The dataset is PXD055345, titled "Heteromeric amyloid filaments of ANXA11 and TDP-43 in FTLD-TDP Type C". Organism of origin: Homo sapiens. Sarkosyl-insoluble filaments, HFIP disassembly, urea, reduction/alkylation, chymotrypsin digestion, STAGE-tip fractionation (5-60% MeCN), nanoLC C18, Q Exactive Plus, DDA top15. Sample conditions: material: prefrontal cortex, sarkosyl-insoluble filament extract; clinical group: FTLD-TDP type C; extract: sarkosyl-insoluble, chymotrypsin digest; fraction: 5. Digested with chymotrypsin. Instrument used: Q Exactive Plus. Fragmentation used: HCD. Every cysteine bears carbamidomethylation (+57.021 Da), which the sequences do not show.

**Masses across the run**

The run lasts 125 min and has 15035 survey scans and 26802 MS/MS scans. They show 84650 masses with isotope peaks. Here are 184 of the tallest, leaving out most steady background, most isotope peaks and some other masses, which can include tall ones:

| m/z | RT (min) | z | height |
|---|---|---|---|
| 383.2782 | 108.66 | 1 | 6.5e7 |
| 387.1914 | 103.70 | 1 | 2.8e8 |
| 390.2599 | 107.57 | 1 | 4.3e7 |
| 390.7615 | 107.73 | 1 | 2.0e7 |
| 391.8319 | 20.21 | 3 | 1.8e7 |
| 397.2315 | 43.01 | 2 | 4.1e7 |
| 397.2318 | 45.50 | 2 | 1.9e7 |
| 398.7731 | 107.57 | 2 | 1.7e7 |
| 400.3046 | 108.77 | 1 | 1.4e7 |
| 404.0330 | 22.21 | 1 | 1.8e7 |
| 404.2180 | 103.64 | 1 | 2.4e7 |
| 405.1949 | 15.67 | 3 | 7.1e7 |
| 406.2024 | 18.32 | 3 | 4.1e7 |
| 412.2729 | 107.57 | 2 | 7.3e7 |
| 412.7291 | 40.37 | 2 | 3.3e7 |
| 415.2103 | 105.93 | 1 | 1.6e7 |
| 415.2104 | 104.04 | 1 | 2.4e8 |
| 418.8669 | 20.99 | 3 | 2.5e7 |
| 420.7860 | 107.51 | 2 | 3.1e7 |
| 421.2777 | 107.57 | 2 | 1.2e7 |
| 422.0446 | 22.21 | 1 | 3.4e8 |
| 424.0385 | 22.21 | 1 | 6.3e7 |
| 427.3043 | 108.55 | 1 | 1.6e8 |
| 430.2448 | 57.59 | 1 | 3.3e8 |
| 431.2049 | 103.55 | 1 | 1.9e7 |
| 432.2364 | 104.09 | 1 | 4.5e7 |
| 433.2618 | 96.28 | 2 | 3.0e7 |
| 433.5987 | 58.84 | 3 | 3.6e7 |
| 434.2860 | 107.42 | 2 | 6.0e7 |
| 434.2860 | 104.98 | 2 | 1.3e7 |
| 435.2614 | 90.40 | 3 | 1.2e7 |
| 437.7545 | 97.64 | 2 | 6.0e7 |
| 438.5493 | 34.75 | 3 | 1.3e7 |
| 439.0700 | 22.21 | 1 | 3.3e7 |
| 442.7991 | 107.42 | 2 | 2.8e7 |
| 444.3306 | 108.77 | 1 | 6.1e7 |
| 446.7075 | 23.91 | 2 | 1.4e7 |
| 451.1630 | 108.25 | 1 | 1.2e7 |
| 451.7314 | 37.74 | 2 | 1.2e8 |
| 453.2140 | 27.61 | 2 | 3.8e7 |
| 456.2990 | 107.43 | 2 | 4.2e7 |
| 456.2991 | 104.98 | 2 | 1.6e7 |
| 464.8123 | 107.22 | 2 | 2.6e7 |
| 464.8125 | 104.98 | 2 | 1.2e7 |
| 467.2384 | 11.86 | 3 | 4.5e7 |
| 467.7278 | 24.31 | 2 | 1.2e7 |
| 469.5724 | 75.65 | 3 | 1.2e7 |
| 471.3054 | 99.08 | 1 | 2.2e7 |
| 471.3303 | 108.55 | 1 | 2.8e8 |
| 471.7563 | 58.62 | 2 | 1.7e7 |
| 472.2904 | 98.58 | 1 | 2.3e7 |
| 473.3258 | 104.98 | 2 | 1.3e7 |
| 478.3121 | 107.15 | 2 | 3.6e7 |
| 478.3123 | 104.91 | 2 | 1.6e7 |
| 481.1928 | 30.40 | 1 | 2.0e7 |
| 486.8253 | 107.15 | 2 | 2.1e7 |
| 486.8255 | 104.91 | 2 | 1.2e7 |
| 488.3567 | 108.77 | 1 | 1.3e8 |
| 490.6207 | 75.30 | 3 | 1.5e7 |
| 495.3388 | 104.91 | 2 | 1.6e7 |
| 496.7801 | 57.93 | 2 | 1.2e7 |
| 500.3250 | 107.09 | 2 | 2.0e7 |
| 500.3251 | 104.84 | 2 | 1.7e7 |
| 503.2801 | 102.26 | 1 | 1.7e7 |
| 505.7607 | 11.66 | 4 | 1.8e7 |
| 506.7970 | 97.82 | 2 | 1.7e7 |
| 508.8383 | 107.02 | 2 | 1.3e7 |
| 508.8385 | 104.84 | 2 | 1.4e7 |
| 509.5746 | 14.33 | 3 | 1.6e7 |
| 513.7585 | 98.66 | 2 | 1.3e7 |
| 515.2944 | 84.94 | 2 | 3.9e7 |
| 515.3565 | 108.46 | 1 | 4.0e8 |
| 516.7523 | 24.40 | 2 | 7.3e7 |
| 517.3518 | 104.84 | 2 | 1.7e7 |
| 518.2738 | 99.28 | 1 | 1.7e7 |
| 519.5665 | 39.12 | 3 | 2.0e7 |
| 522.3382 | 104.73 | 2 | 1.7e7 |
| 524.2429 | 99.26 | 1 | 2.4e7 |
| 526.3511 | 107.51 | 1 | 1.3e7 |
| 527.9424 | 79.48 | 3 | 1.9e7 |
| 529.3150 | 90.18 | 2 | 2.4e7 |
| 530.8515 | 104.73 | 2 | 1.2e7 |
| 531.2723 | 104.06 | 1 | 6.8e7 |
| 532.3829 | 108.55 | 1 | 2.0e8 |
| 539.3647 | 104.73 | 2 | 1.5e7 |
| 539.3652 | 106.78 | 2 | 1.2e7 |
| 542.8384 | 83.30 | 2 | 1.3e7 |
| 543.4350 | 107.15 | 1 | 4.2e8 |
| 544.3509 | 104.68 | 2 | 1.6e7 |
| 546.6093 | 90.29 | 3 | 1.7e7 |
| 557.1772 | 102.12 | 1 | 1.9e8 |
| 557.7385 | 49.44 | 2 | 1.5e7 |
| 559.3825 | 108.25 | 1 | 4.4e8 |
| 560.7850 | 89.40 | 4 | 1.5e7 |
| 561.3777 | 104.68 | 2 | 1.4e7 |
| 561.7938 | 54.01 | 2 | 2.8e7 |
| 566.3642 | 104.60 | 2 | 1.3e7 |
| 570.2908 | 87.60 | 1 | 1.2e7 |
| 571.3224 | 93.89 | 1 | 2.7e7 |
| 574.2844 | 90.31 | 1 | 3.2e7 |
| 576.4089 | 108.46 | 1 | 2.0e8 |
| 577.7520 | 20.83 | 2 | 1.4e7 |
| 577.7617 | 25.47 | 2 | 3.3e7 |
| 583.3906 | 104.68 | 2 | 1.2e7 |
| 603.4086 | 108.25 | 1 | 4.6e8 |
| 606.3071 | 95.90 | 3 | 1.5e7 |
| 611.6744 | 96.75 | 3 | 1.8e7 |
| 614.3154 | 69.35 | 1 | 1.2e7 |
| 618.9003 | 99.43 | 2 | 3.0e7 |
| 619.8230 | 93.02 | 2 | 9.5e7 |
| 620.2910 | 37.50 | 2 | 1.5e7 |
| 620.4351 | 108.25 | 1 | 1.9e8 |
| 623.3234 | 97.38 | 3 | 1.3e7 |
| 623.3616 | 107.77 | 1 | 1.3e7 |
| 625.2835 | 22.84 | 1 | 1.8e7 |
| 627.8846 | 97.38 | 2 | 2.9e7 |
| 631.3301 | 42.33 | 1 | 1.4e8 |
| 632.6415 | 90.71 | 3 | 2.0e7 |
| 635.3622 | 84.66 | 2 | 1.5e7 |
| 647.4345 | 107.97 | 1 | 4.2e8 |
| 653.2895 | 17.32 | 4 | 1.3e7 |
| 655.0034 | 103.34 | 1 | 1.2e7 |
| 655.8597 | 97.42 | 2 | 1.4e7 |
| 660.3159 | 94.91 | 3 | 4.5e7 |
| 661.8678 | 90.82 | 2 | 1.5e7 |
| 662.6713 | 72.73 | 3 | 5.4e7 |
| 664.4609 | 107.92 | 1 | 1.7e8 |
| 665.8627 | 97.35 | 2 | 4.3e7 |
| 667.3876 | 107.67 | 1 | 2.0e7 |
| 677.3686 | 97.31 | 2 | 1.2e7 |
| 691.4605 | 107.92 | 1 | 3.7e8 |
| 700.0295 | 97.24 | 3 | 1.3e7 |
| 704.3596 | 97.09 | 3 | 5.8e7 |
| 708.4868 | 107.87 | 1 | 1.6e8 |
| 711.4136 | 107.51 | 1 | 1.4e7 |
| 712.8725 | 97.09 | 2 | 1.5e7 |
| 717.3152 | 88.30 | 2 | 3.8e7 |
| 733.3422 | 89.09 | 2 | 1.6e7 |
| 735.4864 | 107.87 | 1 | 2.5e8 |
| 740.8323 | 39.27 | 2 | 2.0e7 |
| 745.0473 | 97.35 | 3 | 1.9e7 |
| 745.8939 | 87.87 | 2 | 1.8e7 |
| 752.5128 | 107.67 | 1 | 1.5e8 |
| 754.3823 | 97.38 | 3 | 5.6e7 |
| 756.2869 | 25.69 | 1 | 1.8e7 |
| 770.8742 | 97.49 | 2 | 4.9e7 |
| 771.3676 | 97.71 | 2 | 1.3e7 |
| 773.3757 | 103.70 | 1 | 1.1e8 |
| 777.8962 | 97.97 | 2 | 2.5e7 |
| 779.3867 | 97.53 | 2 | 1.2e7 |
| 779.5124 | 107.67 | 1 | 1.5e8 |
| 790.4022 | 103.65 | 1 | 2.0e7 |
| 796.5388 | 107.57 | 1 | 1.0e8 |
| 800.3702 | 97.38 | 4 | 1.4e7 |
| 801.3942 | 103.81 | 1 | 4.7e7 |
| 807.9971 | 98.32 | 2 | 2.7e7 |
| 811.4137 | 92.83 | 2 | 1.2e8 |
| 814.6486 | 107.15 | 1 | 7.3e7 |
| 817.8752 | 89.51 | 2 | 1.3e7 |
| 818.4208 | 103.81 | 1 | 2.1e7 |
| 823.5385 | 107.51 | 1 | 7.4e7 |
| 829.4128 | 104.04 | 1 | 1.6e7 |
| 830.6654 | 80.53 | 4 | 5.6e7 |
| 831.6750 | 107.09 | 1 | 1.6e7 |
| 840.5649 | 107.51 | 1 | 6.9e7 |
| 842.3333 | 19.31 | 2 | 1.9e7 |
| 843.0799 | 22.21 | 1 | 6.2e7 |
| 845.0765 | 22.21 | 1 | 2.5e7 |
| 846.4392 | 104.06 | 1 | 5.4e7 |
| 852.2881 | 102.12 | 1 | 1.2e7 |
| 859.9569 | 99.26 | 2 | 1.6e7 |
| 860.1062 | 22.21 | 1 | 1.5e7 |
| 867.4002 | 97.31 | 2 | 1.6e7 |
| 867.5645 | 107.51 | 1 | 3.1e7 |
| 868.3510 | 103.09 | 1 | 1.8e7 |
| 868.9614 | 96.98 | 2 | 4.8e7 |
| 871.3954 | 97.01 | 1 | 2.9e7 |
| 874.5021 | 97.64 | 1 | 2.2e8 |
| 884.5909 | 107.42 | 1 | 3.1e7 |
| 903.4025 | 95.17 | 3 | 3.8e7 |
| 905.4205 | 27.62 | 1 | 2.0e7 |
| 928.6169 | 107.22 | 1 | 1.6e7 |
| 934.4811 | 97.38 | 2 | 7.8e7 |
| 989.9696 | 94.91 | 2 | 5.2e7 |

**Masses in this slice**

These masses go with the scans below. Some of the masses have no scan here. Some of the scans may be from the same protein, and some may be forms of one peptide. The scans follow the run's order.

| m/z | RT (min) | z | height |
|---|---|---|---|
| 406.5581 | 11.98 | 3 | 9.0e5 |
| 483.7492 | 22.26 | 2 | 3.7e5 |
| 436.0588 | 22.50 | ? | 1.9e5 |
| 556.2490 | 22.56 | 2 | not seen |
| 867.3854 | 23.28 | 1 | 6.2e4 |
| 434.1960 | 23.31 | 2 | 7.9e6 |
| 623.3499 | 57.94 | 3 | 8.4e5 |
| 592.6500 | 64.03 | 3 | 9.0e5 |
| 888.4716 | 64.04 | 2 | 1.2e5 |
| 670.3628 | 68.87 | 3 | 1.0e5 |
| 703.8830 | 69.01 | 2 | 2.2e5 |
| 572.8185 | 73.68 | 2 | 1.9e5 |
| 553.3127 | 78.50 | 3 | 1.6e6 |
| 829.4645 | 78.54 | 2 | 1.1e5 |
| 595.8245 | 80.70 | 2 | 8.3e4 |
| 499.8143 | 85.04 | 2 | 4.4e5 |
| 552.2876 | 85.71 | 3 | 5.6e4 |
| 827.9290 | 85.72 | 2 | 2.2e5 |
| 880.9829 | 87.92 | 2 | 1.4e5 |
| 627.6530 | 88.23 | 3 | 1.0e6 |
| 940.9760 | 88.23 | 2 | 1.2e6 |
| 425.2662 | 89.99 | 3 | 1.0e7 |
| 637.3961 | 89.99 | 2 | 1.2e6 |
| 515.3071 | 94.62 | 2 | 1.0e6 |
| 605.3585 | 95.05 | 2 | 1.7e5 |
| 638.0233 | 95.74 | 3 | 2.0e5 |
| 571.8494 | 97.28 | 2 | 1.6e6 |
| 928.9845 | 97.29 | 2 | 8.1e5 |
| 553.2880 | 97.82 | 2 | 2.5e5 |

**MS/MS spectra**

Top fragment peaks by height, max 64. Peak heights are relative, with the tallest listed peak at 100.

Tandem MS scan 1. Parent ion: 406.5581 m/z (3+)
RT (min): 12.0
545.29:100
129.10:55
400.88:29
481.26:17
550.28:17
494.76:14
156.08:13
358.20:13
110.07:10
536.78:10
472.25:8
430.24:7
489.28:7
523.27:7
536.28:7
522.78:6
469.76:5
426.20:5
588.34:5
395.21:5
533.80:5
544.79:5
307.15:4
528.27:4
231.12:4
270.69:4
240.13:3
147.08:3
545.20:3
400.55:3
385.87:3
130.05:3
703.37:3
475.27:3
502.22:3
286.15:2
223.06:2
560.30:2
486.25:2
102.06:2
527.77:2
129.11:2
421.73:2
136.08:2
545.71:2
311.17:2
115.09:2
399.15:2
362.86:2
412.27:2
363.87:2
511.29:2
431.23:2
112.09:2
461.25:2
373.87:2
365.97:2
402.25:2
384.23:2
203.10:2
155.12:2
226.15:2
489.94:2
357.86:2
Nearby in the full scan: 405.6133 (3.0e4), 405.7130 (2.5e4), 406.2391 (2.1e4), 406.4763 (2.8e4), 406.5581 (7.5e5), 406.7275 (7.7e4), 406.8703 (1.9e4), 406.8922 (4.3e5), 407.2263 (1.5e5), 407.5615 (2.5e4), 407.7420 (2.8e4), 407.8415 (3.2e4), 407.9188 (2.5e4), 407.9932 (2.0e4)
Sequence: KTERDVSVRQ
Conf.: very high
From: AP-2 complex subunit alpha-1 (AP2A1, O95782) (or a close relative)
Ion assignments: [(545.29, "y9++"), (400.88, "precursor-NH3+++"), (494.76, "y8++"), (536.78, "y9-NH3++"), (472.25, "y4-NH3"), (430.24, "y7++"), (489.28, "y4"), (536.28, "y9-H2O++"), (588.34, "y5"), (307.15, "b5-NH3++"), (147.08, "y1"), (400.55, "precursor-H2O+++"), (130.05, "y1-NH3"), (703.37, "y6"), (502.22, "internal TERD"), (286.15, "y2-NH3"), (486.25, "y8-NH3++"), (102.06, "immonium E"), (129.11, "immonium R"), (421.73, "y7-NH3++"), (112.09, "immonium R-NH3"), (402.25, "y3")]

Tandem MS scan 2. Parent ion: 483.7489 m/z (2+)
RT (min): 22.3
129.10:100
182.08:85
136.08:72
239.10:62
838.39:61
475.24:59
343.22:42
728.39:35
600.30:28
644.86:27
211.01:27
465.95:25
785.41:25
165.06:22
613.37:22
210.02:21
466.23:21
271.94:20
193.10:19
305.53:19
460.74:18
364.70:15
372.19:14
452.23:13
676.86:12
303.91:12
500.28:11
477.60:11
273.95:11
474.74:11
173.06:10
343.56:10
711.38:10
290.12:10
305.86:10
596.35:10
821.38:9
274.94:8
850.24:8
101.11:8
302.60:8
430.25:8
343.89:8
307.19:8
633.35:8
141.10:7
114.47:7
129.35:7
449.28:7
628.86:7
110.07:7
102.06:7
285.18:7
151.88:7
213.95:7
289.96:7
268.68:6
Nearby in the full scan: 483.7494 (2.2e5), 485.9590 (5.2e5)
Sequence: KGDKALDGY
Conf.: high
From: AP-2 complex subunit alpha-1 (AP2A1, O95782) (or a close relative)
Ion assignments: [(182.08, "y1"), (136.08, "immonium Y"), (239.10, "y2"), (838.39, "y8"), (475.24, "precursor-NH3++"), (728.39, "b7"), (785.41, "b8"), (613.37, "b6"), (364.70, "b7++"), (372.19, "internal GDKA"), (500.28, "b5"), (474.74, "precursor-H2O++"), (173.06, "internal GD"), (711.38, "b7-NH3"), (821.38, "y8-NH3"), (101.11, "a1"), (307.19, "b6++")]

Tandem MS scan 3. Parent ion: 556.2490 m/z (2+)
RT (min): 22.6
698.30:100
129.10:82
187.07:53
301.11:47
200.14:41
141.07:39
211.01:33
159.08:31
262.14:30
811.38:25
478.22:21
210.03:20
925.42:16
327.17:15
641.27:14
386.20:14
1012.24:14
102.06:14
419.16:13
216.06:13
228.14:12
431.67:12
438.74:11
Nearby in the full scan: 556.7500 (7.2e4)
Sequence: GENIGYSEKD
Conf.: very high
From: Sodium/potassium-transporting ATPase subunit beta-1 (ATP1B1, P05026)
Ion assignments: [(698.30, "y6"), (187.07, "b2"), (301.11, "b3"), (200.14, "internal NI-CO"), (159.08, "a2"), (262.14, "y2"), (811.38, "y7"), (478.22, "y4"), (925.42, "y8"), (641.27, "y5"), (102.06, "immonium E"), (228.14, "internal NI")]

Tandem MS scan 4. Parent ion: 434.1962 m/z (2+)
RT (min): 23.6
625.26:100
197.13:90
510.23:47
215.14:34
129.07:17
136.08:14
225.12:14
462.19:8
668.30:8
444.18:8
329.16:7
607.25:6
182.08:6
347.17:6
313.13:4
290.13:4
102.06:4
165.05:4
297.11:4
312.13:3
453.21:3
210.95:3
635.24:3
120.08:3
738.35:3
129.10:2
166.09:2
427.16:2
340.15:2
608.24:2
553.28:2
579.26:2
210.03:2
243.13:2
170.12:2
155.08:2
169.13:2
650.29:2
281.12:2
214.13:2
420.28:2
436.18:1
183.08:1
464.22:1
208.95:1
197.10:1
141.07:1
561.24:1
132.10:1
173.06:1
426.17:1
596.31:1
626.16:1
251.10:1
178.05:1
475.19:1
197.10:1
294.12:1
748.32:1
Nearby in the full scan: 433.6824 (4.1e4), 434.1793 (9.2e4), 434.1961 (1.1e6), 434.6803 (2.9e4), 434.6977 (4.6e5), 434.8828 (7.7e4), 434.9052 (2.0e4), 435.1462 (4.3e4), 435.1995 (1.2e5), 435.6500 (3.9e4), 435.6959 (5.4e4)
Sequence: EIDGRDY
Conf.: very high
From: Disks large homolog 4 (DLG4, P78352)
Ion assignments: [(625.26, "y5"), (510.23, "y4"), (215.14, "a2"), (136.08, "immonium Y"), (225.12, "b2-H2O"), (668.30, "b6-H2O"), (444.18, "internal DGRD"), (329.16, "internal DGR"), (607.25, "y5-H2O"), (182.08, "y1"), (313.13, "y5++"), (102.06, "a1"), (297.11, "y2"), (453.21, "y3"), (738.35, "y6"), (340.15, "b3-H2O"), (553.28, "b5-H2O"), (243.13, "b2"), (214.13, "internal GR"), (436.18, "y3-NH3"), (173.06, "internal DG")]

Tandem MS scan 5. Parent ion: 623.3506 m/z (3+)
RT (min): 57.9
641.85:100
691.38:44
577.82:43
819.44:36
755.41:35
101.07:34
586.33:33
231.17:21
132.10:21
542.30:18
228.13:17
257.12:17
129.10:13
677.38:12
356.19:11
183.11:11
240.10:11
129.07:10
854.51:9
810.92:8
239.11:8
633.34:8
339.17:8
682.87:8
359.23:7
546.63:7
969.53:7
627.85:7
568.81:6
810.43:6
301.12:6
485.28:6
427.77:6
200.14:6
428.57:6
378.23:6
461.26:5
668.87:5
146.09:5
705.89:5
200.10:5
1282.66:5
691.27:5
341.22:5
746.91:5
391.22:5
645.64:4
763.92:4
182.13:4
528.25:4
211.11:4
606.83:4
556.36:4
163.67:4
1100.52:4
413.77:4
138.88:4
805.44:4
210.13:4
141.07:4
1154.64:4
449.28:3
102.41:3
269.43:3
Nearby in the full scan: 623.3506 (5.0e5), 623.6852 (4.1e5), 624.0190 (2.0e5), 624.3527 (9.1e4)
Sequence: TKRVAAQVDGGAQVQQVL
Conf.: very high
From: AP-2 complex subunit alpha-1 (AP2A1, O95782)
Ion assignments: [(641.85, "b13++"), (691.38, "b14++"), (577.82, "b12++"), (819.44, "b16++"), (755.41, "b15++"), (101.07, "immonium Q"), (231.17, "y2"), (132.10, "y1"), (542.30, "b11++"), (228.13, "internal QV"), (257.12, "internal QQ"), (356.19, "internal QVQ"), (129.07, "internal GA"), (854.51, "b8"), (810.92, "b16-NH3++"), (633.34, "b13-NH3++"), (682.87, "b14-NH3++"), (359.23, "y3"), (969.53, "b9"), (568.81, "b12-H2O++"), (810.43, "b16-H2O++"), (301.12, "internal DGGA"), (485.28, "b9++"), (427.77, "b8++"), (200.14, "internal QV-CO"), (378.23, "b7++"), (200.10, "internal AQ"), (1282.66, "b13"), (341.22, "y3-H2O"), (746.91, "b15-NH3++"), (556.36, "b5"), (1154.64, "b12")]

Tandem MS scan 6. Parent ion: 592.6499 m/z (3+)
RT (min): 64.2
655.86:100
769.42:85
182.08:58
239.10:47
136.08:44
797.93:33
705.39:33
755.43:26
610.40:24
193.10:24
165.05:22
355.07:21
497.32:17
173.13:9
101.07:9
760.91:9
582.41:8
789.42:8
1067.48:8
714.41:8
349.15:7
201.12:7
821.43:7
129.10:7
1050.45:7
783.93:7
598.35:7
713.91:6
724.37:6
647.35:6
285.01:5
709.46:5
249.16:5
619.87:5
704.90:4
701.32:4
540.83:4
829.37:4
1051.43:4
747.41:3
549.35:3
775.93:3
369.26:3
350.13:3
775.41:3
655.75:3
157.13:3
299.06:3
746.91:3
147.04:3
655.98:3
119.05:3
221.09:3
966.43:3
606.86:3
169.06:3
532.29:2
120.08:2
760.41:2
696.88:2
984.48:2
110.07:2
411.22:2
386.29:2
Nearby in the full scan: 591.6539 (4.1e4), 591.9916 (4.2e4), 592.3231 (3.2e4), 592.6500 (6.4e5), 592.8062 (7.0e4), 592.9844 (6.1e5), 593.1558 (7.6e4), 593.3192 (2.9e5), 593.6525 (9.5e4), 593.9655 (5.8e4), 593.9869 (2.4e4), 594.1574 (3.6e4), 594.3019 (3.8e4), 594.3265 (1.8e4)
Sequence: RVLQIVTNRDDVQGY
Conf.: very high
From: AP-2 complex subunit alpha-1 (AP2A1, O95782)
Ion assignments: [(655.86, "b11++"), (769.42, "b13++"), (182.08, "y1"), (239.10, "y2"), (136.08, "immonium Y"), (797.93, "b14++"), (705.39, "b12++"), (610.40, "b5"), (497.32, "b4"), (173.13, "internal VT-CO"), (101.07, "immonium Q"), (760.91, "b13-NH3++"), (582.41, "a5"), (789.42, "b14-NH3++"), (1067.48, "y9"), (349.15, "y3-H2O"), (201.12, "internal VT"), (1050.45, "y9-NH3"), (598.35, "b10++"), (647.35, "b11-NH3++"), (709.46, "b6"), (249.16, "b4++"), (540.83, "b9++"), (369.26, "b3"), (350.13, "y3-NH3"), (221.09, "y2-H2O"), (966.43, "y8"), (120.08, "b2-NH3++"), (760.41, "b13-H2O++"), (696.88, "b12-NH3++")]

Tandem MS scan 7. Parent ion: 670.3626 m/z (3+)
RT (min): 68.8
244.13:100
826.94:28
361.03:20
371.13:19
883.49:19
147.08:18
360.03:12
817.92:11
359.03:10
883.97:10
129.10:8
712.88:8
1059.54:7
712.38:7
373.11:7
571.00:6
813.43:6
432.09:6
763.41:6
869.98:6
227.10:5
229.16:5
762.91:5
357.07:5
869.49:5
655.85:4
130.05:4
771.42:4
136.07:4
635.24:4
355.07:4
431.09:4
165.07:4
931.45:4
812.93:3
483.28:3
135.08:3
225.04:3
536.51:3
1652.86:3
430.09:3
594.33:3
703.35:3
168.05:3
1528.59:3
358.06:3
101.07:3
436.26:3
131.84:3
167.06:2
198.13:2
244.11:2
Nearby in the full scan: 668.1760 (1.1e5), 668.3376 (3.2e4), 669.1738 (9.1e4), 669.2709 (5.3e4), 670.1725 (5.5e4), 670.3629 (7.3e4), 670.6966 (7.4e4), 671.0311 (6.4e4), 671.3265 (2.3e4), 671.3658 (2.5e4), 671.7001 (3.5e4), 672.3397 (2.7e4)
Sequence: KPTYQDRVAPPGLTQIPQ
Conf.: high
From: Sodium/potassium-transporting ATPase subunit beta-1 (ATP1B1, P05026)
Ion assignments: [(244.13, "y2"), (826.94, "b15++"), (883.49, "b16++"), (147.08, "y1"), (817.92, "b15-H2O++"), (883.97, "y16-NH3++"), (712.88, "b13++ 13C"), (1059.54, "b9"), (712.38, "b13++"), (763.41, "b14++ 13C"), (227.10, "y2-NH3"), (762.91, "b14++"), (655.85, "b12++"), (130.05, "y1-NH3"), (136.07, "immonium Y"), (1652.86, "b15"), (101.07, "immonium Q")]

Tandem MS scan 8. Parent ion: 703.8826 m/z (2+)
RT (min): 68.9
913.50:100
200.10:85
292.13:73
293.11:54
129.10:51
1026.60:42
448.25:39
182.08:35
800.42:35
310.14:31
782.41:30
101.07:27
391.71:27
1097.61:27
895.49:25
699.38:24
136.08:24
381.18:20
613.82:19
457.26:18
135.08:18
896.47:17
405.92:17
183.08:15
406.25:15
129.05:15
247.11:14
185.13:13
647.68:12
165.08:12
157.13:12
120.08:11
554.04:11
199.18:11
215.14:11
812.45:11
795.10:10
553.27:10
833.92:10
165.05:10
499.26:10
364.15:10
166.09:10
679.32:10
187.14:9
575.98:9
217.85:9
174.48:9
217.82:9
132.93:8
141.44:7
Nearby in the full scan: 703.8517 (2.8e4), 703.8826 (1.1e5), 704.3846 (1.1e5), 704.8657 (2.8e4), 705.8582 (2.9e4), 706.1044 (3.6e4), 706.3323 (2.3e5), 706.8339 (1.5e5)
Sequence: KNAGQTVTIIAQY
Conf.: very high
From: Disks large homolog 4 (DLG4, P78352)
Ion assignments: [(913.50, "b9"), (200.10, "internal AQ"), (292.13, "y2-H2O"), (293.11, "y2-NH3"), (1026.60, "b10"), (448.25, "b9-H2O++"), (182.08, "y1"), (800.42, "b8"), (310.14, "y2"), (782.41, "b8-H2O"), (101.07, "immonium Q"), (391.71, "b8-H2O++"), (895.49, "b9-H2O"), (699.38, "b7"), (136.08, "immonium Y"), (381.18, "y3"), (457.26, "b9++"), (896.47, "b9-NH3"), (185.13, "internal IA"), (157.13, "internal IA-CO"), (215.14, "internal TI"), (499.26, "b5"), (364.15, "y3-NH3"), (187.14, "internal TI-CO")]

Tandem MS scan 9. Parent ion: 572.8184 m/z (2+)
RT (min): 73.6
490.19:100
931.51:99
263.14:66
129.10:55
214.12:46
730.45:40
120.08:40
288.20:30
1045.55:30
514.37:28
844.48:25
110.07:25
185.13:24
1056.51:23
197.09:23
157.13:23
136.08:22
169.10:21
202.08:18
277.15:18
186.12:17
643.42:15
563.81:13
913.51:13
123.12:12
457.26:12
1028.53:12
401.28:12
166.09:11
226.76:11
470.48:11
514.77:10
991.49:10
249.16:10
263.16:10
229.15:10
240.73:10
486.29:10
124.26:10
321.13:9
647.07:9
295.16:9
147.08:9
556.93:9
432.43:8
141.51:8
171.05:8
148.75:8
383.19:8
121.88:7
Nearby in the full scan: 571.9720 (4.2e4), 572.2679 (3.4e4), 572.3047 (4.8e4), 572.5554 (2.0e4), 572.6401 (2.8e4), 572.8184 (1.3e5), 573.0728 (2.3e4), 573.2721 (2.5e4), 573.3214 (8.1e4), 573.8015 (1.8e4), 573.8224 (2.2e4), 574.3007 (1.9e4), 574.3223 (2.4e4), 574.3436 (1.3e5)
Sequence: VNSNSELIRL
Conf.: very high
From: AP-2 complex subunit alpha-1 (AP2A1, O95782) (or a close relative)
Ion assignments: [(931.51, "y8"), (214.12, "b2"), (730.45, "y6"), (288.20, "y2"), (1045.55, "y9"), (514.37, "y4"), (844.48, "y7"), (197.09, "b2-NH3"), (186.12, "a2"), (643.42, "y5"), (563.81, "precursor-H2O++"), (913.51, "y8-H2O"), (457.26, "y8-H2O++"), (1028.53, "y9-NH3"), (401.28, "y3"), (514.77, "y9-NH3++")]

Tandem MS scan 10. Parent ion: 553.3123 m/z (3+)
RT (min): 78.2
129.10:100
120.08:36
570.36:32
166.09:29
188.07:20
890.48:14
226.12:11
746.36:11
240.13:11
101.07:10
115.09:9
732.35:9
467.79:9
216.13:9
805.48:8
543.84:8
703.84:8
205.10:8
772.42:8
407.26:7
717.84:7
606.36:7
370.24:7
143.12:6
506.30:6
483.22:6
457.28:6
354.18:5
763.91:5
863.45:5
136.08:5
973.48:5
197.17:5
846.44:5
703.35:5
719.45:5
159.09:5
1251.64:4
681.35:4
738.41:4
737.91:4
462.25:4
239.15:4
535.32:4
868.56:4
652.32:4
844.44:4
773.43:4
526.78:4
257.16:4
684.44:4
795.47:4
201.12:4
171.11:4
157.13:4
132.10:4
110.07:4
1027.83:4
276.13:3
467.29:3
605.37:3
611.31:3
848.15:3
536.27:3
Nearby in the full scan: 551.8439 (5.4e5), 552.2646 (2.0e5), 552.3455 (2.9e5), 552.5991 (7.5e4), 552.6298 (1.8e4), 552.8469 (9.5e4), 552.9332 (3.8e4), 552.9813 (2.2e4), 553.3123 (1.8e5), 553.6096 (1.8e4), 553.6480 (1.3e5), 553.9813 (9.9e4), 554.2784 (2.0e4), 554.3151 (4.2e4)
Sequence: KQLSLPQQEAQKIF
Conf.: very high
From: AP-2 complex subunit alpha-1 (AP2A1, O95782)
Ion assignments: [(120.08, "b2-H2O++"), (570.36, "b5"), (166.09, "y1"), (240.13, "b2-NH3"), (101.07, "immonium Q"), (407.26, "y3"), (606.36, "y5"), (370.24, "b3"), (483.22, "internal PQQE"), (457.28, "b4"), (354.18, "internal PQQ"), (863.45, "y7"), (846.44, "y7-NH3"), (738.41, "b13-NH3++"), (737.91, "b13-H2O++"), (239.15, "b2-H2O"), (535.32, "y4"), (526.78, "b9++"), (257.16, "b2"), (795.47, "b7"), (536.27, "y9-NH3++")]

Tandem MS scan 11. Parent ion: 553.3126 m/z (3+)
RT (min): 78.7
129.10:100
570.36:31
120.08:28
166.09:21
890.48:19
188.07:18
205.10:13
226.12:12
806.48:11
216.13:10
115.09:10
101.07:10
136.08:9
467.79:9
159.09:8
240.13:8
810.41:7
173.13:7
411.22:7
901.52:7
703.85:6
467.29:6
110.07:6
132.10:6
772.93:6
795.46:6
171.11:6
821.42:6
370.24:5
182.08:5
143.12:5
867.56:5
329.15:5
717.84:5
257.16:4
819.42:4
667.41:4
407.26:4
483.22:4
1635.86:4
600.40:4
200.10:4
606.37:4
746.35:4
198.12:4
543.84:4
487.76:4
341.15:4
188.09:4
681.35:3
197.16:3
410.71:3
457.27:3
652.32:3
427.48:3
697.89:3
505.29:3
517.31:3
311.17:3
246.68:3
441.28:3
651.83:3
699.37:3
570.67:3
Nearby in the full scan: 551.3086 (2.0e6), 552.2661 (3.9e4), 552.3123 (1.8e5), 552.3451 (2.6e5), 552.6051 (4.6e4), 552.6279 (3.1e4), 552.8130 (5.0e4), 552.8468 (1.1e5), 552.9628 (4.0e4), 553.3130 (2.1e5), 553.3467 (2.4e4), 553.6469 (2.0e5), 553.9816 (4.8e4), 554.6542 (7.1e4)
The same precursor as scan 10. The peaks in common include scan 10's b2, b3, b4, b5, b7, y1, y3 and y5.
Sequence: KQLSLPQQEAQKIF
Conf.: very high
From: AP-2 complex subunit alpha-1 (AP2A1, O95782)
Ion assignments: [(570.36, "b5"), (120.08, "b2-H2O++"), (166.09, "y1"), (101.07, "immonium Q"), (240.13, "b2-NH3"), (795.46, "b7"), (370.24, "b3"), (329.15, "internal QEA"), (257.16, "b2"), (667.41, "b6"), (407.26, "y3"), (483.22, "internal PQQE"), (606.37, "y5"), (487.76, "y8-NH3++"), (457.27, "b4"), (517.31, "y4-H2O"), (441.28, "internal AQKI")]

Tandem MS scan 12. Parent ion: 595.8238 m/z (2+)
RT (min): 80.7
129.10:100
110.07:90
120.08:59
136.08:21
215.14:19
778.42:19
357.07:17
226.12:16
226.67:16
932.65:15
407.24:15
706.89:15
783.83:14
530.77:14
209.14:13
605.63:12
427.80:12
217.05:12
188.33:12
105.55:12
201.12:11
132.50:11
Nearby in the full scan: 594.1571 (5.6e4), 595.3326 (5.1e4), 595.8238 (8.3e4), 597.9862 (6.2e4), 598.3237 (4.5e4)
Sequence: none found

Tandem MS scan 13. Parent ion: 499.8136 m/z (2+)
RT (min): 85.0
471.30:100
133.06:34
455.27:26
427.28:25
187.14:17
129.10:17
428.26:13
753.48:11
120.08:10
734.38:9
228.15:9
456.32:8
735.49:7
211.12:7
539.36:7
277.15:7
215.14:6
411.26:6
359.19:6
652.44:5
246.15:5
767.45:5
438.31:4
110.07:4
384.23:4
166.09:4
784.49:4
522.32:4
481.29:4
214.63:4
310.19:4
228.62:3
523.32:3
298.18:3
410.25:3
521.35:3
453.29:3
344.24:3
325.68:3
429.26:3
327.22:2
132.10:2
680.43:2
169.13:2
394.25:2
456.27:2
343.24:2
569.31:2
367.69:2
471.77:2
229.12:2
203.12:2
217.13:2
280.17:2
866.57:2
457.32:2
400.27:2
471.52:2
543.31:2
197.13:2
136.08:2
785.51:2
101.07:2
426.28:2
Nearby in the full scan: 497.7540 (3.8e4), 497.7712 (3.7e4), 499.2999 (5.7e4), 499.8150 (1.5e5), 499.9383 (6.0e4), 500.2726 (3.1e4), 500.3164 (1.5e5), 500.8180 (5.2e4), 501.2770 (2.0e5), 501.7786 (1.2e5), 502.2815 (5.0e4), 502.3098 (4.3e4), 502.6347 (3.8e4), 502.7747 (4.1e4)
Sequence: TLKLPVTIN
Conf.: very high
From: AP-2 complex subunit alpha-1 (AP2A1, O95782)
Ion assignments: [(133.06, "y1"), (187.14, "a2"), (753.48, "b7"), (456.32, "b4"), (735.49, "b7-H2O"), (215.14, "b2"), (411.26, "internal LPVT"), (652.44, "b6"), (246.15, "y2"), (438.31, "b4-H2O"), (384.23, "y7-NH3++"), (784.49, "y7"), (298.18, "internal PVT"), (343.24, "b3"), (229.12, "y2-NH3"), (280.17, "internal PVT-H2O"), (866.57, "b8"), (543.31, "y5"), (197.13, "b2-H2O")]

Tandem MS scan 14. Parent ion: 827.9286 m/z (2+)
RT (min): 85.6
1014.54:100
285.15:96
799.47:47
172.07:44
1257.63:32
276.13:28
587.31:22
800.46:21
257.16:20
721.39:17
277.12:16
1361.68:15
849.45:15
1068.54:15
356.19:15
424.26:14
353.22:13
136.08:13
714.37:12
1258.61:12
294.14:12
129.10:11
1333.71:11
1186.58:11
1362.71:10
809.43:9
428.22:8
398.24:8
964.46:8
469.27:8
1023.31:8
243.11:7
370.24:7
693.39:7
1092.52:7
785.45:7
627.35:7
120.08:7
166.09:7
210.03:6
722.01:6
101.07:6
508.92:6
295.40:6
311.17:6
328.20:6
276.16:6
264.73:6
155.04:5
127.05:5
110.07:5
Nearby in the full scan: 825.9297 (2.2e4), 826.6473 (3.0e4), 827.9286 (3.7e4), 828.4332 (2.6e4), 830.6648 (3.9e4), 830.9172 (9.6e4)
Sequence: GNLIAGDPRSSPPVQF
Conf.: very high
From: AP-2 complex subunit alpha-1 (AP2A1, O95782)
Ion assignments: [(1014.54, "y9"), (285.15, "b3"), (172.07, "b2"), (1257.63, "y12"), (276.13, "y2-H2O"), (587.31, "y5"), (257.16, "a3"), (277.12, "y2-NH3"), (1068.54, "b11"), (294.14, "y2"), (1186.58, "y11"), (428.22, "internal PRSS"), (398.24, "b4"), (469.27, "b5"), (370.24, "a4"), (120.08, "immonium F"), (166.09, "y1"), (101.07, "immonium Q"), (155.04, "b2-NH3")]

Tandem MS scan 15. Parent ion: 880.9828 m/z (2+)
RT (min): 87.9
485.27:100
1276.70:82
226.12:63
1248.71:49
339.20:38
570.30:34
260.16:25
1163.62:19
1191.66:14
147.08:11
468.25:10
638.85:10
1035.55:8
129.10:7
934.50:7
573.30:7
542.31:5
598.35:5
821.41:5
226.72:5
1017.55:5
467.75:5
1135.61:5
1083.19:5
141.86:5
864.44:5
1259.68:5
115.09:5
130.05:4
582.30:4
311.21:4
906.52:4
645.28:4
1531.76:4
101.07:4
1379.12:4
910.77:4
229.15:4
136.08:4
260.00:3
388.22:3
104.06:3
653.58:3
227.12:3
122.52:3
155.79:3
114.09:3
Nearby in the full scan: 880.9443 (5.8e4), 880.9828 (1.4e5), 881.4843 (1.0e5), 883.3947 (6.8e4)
Sequence: QDRVAPPGLTQIPQIQ
Conf.: very high
From: Sodium/potassium-transporting ATPase subunit beta-1 (ATP1B1, P05026)
Ion assignments: [(485.27, "y4"), (1276.70, "b12"), (226.12, "internal PQ"), (1248.71, "a12"), (339.20, "internal QIP"), (570.30, "b5"), (260.16, "y2"), (1163.62, "b11"), (1191.66, "y11"), (147.08, "y1"), (468.25, "y4-NH3"), (638.85, "b12++"), (1035.55, "b10"), (934.50, "b9"), (573.30, "b11-H2O++"), (598.35, "y5"), (821.41, "b8"), (1017.55, "b10-H2O"), (467.75, "b9++"), (1135.61, "a11"), (1259.68, "b12-NH3"), (130.05, "y1-NH3"), (101.07, "a1"), (388.22, "y3")]

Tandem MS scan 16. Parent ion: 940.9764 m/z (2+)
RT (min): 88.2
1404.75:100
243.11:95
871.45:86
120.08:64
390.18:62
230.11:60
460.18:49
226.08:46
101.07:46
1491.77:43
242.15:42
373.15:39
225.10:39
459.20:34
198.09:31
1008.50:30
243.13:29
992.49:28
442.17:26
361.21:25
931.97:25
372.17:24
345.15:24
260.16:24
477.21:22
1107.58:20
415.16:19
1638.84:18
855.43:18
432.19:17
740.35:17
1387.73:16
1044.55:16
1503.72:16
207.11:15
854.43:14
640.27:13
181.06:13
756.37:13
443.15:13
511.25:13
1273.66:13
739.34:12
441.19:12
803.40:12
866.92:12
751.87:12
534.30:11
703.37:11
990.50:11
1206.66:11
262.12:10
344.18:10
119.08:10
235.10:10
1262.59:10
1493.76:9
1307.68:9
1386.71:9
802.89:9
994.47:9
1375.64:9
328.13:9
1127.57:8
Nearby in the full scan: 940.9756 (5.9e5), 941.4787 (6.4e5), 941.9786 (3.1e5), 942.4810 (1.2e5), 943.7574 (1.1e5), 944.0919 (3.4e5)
Sequence: QNFSPTVVHPGDLQTQL
Conf.: very high
From: AP-2 complex subunit alpha-1 (AP2A1, O95782)
Ion assignments: [(1404.75, "y13"), (243.11, "b2"), (871.45, "y8"), (120.08, "immonium F"), (390.18, "b3"), (230.11, "internal QT"), (460.18, "b4-NH3"), (226.08, "b2-NH3"), (101.07, "a1"), (1491.77, "y14"), (242.15, "y2-H2O"), (373.15, "b3-NH3"), (225.10, "b2-H2O"), (459.20, "b4-H2O"), (1008.50, "y9"), (243.13, "y2-NH3"), (992.49, "b9-H2O"), (361.21, "y3"), (931.97, "precursor-H2O++"), (372.17, "b3-H2O"), (260.16, "y2"), (477.21, "b4"), (1107.58, "y10"), (1638.84, "y15"), (855.43, "b8-H2O"), (1503.72, "b14-NH3"), (207.11, "internal FS-CO"), (854.43, "y8-NH3"), (756.37, "b7-H2O"), (511.25, "internal PGDLQ"), (803.40, "b15-NH3++ 13C"), (866.92, "b16-NH3++"), (751.87, "b14-H2O++"), (534.30, "internal PTVVH"), (990.50, "y9-H2O"), (262.12, "internal NF"), (344.18, "y3-NH3"), (235.10, "internal FS"), (802.89, "b15-NH3++")]

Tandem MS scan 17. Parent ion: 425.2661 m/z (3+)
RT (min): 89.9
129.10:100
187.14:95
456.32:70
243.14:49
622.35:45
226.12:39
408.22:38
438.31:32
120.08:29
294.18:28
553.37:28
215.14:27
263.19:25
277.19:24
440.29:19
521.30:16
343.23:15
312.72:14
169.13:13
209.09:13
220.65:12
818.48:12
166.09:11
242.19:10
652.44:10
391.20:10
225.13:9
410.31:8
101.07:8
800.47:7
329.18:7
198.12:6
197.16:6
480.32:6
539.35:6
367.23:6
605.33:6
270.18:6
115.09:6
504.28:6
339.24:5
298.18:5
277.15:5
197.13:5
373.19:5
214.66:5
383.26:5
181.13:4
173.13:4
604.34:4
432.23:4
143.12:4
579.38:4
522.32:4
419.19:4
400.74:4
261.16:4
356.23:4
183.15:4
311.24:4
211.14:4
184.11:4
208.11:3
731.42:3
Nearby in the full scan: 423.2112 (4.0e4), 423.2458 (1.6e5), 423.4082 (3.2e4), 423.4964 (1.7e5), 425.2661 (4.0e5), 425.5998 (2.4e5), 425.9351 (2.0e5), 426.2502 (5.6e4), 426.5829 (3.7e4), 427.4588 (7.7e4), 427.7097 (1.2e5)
Against scan 13, the neutral mass is about 275.16 Da heavier. Recurring here: that scan's b2, b3, b4 and b6. Moved by the same mass: scan 13's y1 to 408.22 (y3 here), y2 to 521.30 (y4 here), y5 to 818.48 (y7 here).
Sequence: TLKLPVTINKF
Conf.: very high
From: AP-2 complex subunit alpha-1 (AP2A1, O95782)
Ion assignments: [(187.14, "a2"), (456.32, "b4"), (243.14, "internal NK"), (622.35, "y5"), (408.22, "y3"), (438.31, "b4-H2O"), (120.08, "immonium F"), (294.18, "y2"), (553.37, "b5"), (215.14, "b2"), (277.19, "b5++"), (521.30, "y4"), (343.23, "b3"), (818.48, "y7"), (166.09, "y1"), (242.19, "internal LK"), (652.44, "b6"), (391.20, "y3-NH3"), (800.47, "y7-H2O"), (329.18, "internal TIN"), (605.33, "y5-NH3"), (504.28, "y4-NH3"), (339.24, "internal KLP"), (298.18, "internal PVT"), (277.15, "y2-NH3"), (197.13, "b2-H2O"), (604.34, "y5-H2O"), (400.74, "y7-H2O++"), (261.16, "y4++"), (356.23, "internal INK"), (183.15, "internal LP-CO"), (211.14, "internal LP")]

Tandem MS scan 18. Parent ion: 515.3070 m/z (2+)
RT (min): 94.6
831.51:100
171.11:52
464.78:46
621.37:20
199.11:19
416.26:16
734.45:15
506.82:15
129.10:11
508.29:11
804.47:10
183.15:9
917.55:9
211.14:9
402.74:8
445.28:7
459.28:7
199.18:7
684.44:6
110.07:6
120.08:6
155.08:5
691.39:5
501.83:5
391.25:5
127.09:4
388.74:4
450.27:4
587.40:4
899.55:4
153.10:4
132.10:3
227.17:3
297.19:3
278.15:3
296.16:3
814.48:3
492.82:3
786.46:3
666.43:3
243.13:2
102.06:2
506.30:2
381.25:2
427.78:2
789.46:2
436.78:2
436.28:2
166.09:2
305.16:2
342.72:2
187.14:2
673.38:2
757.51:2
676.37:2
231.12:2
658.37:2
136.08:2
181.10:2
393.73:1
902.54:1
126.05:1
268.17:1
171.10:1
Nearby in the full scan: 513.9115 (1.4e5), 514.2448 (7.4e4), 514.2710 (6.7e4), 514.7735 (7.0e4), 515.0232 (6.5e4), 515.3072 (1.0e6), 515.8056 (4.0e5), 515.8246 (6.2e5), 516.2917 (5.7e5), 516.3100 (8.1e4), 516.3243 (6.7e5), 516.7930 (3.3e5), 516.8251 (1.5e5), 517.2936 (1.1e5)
Sequence: TPPLLSVRF
Conf.: very high
From: AP-2 complex subunit alpha-1 (AP2A1, O95782)
Ion assignments: [(831.51, "y7"), (171.11, "a2"), (464.78, "y8++"), (621.37, "y5"), (199.11, "b2"), (416.26, "y7++"), (734.45, "y6"), (508.29, "y4"), (183.15, "internal PL-CO"), (211.14, "internal PL"), (199.18, "internal LL-CO"), (120.08, "immonium F"), (227.17, "internal LL"), (278.15, "b3-H2O"), (296.16, "b3"), (814.48, "y7-NH3"), (666.43, "internal PLLSVR"), (506.30, "precursor-H2O++"), (166.09, "y1"), (305.16, "y2-NH3"), (181.10, "b2-H2O"), (268.17, "a3")]

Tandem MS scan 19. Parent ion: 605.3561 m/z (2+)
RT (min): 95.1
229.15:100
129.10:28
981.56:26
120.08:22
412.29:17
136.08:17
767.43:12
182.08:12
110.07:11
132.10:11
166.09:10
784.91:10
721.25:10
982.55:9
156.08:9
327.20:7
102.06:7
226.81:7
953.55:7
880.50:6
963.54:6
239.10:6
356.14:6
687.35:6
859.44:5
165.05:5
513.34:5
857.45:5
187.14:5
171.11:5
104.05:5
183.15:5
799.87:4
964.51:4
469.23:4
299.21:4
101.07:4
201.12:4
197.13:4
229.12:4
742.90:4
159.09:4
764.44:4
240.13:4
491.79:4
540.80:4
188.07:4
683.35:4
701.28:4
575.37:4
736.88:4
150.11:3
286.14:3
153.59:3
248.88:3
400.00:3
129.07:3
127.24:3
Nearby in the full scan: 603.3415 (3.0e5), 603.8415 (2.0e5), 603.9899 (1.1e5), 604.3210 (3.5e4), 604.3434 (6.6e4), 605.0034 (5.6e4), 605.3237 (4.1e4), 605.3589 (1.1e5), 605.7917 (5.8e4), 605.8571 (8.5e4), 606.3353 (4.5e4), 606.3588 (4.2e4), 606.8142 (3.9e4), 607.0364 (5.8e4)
Sequence: KGLLPEELTPL
Conf.: very high
From: Electron transfer flavoprotein subunit alpha, mitochondrial (ETFA, P13804)
Ion assignments: [(229.15, "y2"), (981.56, "b9"), (412.29, "b4"), (767.43, "b7"), (132.10, "y1"), (102.06, "immonium E"), (880.50, "b8"), (963.54, "b9-H2O"), (356.14, "internal PEE"), (469.23, "internal LPEE"), (299.21, "b3")]

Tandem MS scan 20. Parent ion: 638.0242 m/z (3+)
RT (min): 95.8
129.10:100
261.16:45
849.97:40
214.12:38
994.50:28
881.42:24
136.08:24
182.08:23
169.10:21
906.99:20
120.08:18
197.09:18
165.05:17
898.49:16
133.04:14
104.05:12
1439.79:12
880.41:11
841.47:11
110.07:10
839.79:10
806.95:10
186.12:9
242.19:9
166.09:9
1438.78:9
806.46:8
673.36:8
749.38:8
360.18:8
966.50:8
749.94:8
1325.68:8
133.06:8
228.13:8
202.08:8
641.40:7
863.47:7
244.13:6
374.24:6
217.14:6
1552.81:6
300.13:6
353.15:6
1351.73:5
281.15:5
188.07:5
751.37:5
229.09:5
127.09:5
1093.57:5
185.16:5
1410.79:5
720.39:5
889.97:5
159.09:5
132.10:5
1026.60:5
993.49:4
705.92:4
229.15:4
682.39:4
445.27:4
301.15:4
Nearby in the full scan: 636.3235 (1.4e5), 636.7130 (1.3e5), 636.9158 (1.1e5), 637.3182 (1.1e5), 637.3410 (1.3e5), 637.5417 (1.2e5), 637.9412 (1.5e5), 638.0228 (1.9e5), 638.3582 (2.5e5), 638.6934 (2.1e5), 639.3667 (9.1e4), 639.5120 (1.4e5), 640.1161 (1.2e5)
Sequence: VNSNSELIRLINNAIKN
Conf.: very high
From: AP-2 complex subunit alpha-1 (AP2A1, O95782) (or a close relative)
Ion assignments: [(261.16, "y2"), (849.97, "y15++"), (214.12, "b2"), (906.99, "y16++"), (197.09, "b2-NH3"), (898.49, "y16-NH3++"), (841.47, "y15-NH3++"), (806.95, "y14++ 13C"), (186.12, "a2"), (806.46, "y14++"), (673.36, "y6"), (133.06, "y1"), (641.40, "y11++"), (244.13, "y2-NH3"), (374.24, "y3"), (300.13, "internal NNA"), (705.92, "y12++"), (445.27, "y4"), (301.15, "b3")]

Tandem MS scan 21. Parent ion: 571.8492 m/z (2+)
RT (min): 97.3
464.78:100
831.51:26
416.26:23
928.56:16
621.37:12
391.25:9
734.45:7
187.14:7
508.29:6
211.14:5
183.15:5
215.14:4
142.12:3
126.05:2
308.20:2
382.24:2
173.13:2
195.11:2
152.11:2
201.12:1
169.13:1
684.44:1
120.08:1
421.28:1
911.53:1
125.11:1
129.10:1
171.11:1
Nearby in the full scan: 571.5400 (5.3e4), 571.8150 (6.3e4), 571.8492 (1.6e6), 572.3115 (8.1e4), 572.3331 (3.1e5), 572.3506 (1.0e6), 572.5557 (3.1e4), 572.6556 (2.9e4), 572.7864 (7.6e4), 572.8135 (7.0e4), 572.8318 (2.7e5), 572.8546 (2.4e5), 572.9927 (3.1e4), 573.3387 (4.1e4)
Compared with scan 18, the neutral mass is about 113.08 Da heavier. Recurring here: that scan's y4, y5, y6, y7, y7++ and y8++.
Sequence: LTPPLLSVRF
Conf.: very high
From: AP-2 complex subunit alpha-1 (AP2A1, O95782)
Ion assignments: [(464.78, "y8++"), (831.51, "y7"), (416.26, "y7++"), (928.56, "y8"), (621.37, "y5"), (734.45, "y6"), (187.14, "a2"), (508.29, "y4"), (211.14, "internal PL"), (183.15, "internal PL-CO"), (215.14, "b2"), (308.20, "internal PPL"), (173.13, "internal LS-CO"), (195.11, "internal PP"), (201.12, "internal LS"), (120.08, "immonium F"), (911.53, "y8-NH3")]

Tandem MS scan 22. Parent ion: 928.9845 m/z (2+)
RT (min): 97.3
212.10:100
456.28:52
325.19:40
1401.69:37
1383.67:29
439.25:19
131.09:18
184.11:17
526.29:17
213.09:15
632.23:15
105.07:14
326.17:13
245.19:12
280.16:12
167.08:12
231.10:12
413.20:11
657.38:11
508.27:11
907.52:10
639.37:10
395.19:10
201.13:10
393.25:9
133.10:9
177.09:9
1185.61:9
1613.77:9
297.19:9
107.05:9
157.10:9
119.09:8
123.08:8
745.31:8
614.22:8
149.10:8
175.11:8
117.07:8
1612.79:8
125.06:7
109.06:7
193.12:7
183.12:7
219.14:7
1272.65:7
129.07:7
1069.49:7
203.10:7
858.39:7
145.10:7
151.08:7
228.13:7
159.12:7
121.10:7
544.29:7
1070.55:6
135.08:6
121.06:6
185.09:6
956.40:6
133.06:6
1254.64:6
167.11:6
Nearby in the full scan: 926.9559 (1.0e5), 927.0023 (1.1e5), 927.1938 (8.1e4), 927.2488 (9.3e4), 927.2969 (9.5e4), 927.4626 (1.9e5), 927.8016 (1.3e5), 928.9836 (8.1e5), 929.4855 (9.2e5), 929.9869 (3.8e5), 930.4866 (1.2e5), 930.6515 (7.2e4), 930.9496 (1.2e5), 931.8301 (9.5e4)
Sequence: ETISLIIHYDSEPNLL
Conf.: very high
From: AP-2 complex subunit alpha-1 (AP2A1, O95782)
Ion assignments: [(456.28, "y4"), (325.19, "internal PNL"), (1401.69, "b12"), (1383.67, "b12-H2O"), (439.25, "y4-NH3"), (526.29, "b5-H2O"), (213.09, "b2-H2O"), (245.19, "y2"), (231.10, "b2"), (413.20, "b4-H2O"), (657.38, "b6"), (907.52, "b8"), (639.37, "b6-H2O"), (1185.61, "b10"), (1612.79, "b14"), (1272.65, "b11"), (1069.49, "y9-H2O"), (203.10, "a2"), (544.29, "b5"), (1254.64, "b11-H2O")]

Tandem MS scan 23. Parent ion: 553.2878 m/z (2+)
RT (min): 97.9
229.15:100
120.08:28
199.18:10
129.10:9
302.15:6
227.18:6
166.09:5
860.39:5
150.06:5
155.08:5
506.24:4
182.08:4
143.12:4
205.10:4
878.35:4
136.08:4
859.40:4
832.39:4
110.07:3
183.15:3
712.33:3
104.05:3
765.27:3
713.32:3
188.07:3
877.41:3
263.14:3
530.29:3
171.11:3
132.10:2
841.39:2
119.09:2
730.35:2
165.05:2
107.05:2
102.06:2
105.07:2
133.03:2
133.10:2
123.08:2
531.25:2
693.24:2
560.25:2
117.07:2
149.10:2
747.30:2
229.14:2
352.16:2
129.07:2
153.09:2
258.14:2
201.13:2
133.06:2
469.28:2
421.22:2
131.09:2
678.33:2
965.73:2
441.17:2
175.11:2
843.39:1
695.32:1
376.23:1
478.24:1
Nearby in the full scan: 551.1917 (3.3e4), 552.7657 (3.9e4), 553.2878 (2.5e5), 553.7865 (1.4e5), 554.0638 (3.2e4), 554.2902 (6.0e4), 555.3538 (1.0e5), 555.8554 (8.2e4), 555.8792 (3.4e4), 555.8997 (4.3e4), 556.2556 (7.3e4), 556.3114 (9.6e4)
Sequence: FGLGNSPGFPL
Conf.: very high
From: Sodium/potassium-transporting ATPase subunit beta-1 (ATP1B1, P05026)
Ion assignments: [(229.15, "y2"), (120.08, "immonium F"), (302.15, "internal PGF"), (860.39, "b9-NH3"), (155.08, "internal PG"), (143.12, "internal GL-CO"), (205.10, "b2"), (859.40, "b9-H2O"), (712.33, "b8-H2O"), (713.32, "b8-NH3"), (877.41, "b9"), (530.29, "y5"), (171.11, "internal GL"), (132.10, "y1"), (730.35, "b8"), (376.23, "y3")]

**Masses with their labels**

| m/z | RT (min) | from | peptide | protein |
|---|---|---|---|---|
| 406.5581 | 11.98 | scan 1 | KTERDVSVRQ | AP2A1 (or a close relative) |
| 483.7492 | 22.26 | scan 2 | KGDKALDGY | AP2A1 (or a close relative) |
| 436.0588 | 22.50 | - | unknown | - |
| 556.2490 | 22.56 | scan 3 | GENIGYSEKD | ATP1B1 |
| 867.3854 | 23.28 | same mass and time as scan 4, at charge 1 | EIDGRDY | DLG4 |
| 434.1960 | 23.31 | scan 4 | EIDGRDY | DLG4 |
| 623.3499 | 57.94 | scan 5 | TKRVAAQVDGGAQVQQVL | AP2A1 |
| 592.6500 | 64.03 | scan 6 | RVLQIVTNRDDVQGY | AP2A1 |
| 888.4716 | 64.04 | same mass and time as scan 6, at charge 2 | RVLQIVTNRDDVQGY | AP2A1 |
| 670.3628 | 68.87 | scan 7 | KPTYQDRVAPPGLTQIPQ | ATP1B1 |
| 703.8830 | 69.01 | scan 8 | KNAGQTVTIIAQY | DLG4 |
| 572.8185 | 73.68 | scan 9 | VNSNSELIRL | AP2A1 (or a close relative) |
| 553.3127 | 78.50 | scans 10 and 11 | KQLSLPQQEAQKIF | AP2A1 |
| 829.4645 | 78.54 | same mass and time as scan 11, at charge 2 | KQLSLPQQEAQKIF | AP2A1 |
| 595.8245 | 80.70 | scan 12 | unknown | - |
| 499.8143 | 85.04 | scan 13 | TLKLPVTIN | AP2A1 |
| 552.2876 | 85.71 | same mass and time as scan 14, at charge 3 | GNLIAGDPRSSPPVQF | AP2A1 |
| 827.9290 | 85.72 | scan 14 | GNLIAGDPRSSPPVQF | AP2A1 |
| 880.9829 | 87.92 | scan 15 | QDRVAPPGLTQIPQIQ | ATP1B1 |
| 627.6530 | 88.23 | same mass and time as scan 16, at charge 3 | QNFSPTVVHPGDLQTQL | AP2A1 |
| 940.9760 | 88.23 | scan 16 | QNFSPTVVHPGDLQTQL | AP2A1 |
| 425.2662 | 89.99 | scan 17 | TLKLPVTINKF | AP2A1 |
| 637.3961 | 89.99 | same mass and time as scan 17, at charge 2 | TLKLPVTINKF | AP2A1 |
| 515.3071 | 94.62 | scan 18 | TPPLLSVRF | AP2A1 |
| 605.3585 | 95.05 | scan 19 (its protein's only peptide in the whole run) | KGLLPEELTPL | ETFA (rests on one peptide) |
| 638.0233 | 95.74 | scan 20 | VNSNSELIRLINNAIKN | AP2A1 (or a close relative) |
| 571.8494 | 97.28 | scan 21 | LTPPLLSVRF | AP2A1 |
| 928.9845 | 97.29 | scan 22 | ETISLIIHYDSEPNLL | AP2A1 |
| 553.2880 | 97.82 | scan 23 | FGLGNSPGFPL | ATP1B1 |

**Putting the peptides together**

- Scans 1, 2, 5, 6, 9, 10, 11, 13, 14, 16, 17, 18, 20, 21 and 22: 14 peptides of AP-2 complex subunit alpha-1 (AP2A1, O95782). These scans cover residues 45-53, 102-118, 312-327, 378-387, 464-478, 508-523, 789-805, 809-826, 835-844, 854-864 and 880-893 of its 977 residues. 4 of the peptides could also come from a close relative.
- Scans 3, 7, 15 and 23: 4 peptides of Sodium/potassium-transporting ATPase subunit beta-1 (ATP1B1, P05026). These scans cover residues 65-84, 230-240 and 280-289 of its 303 residues.
- Scans 4 and 8: 2 peptides of Disks large homolog 4 (DLG4, P78352). These scans cover residues 380-392 and 574-580 of its 724 residues.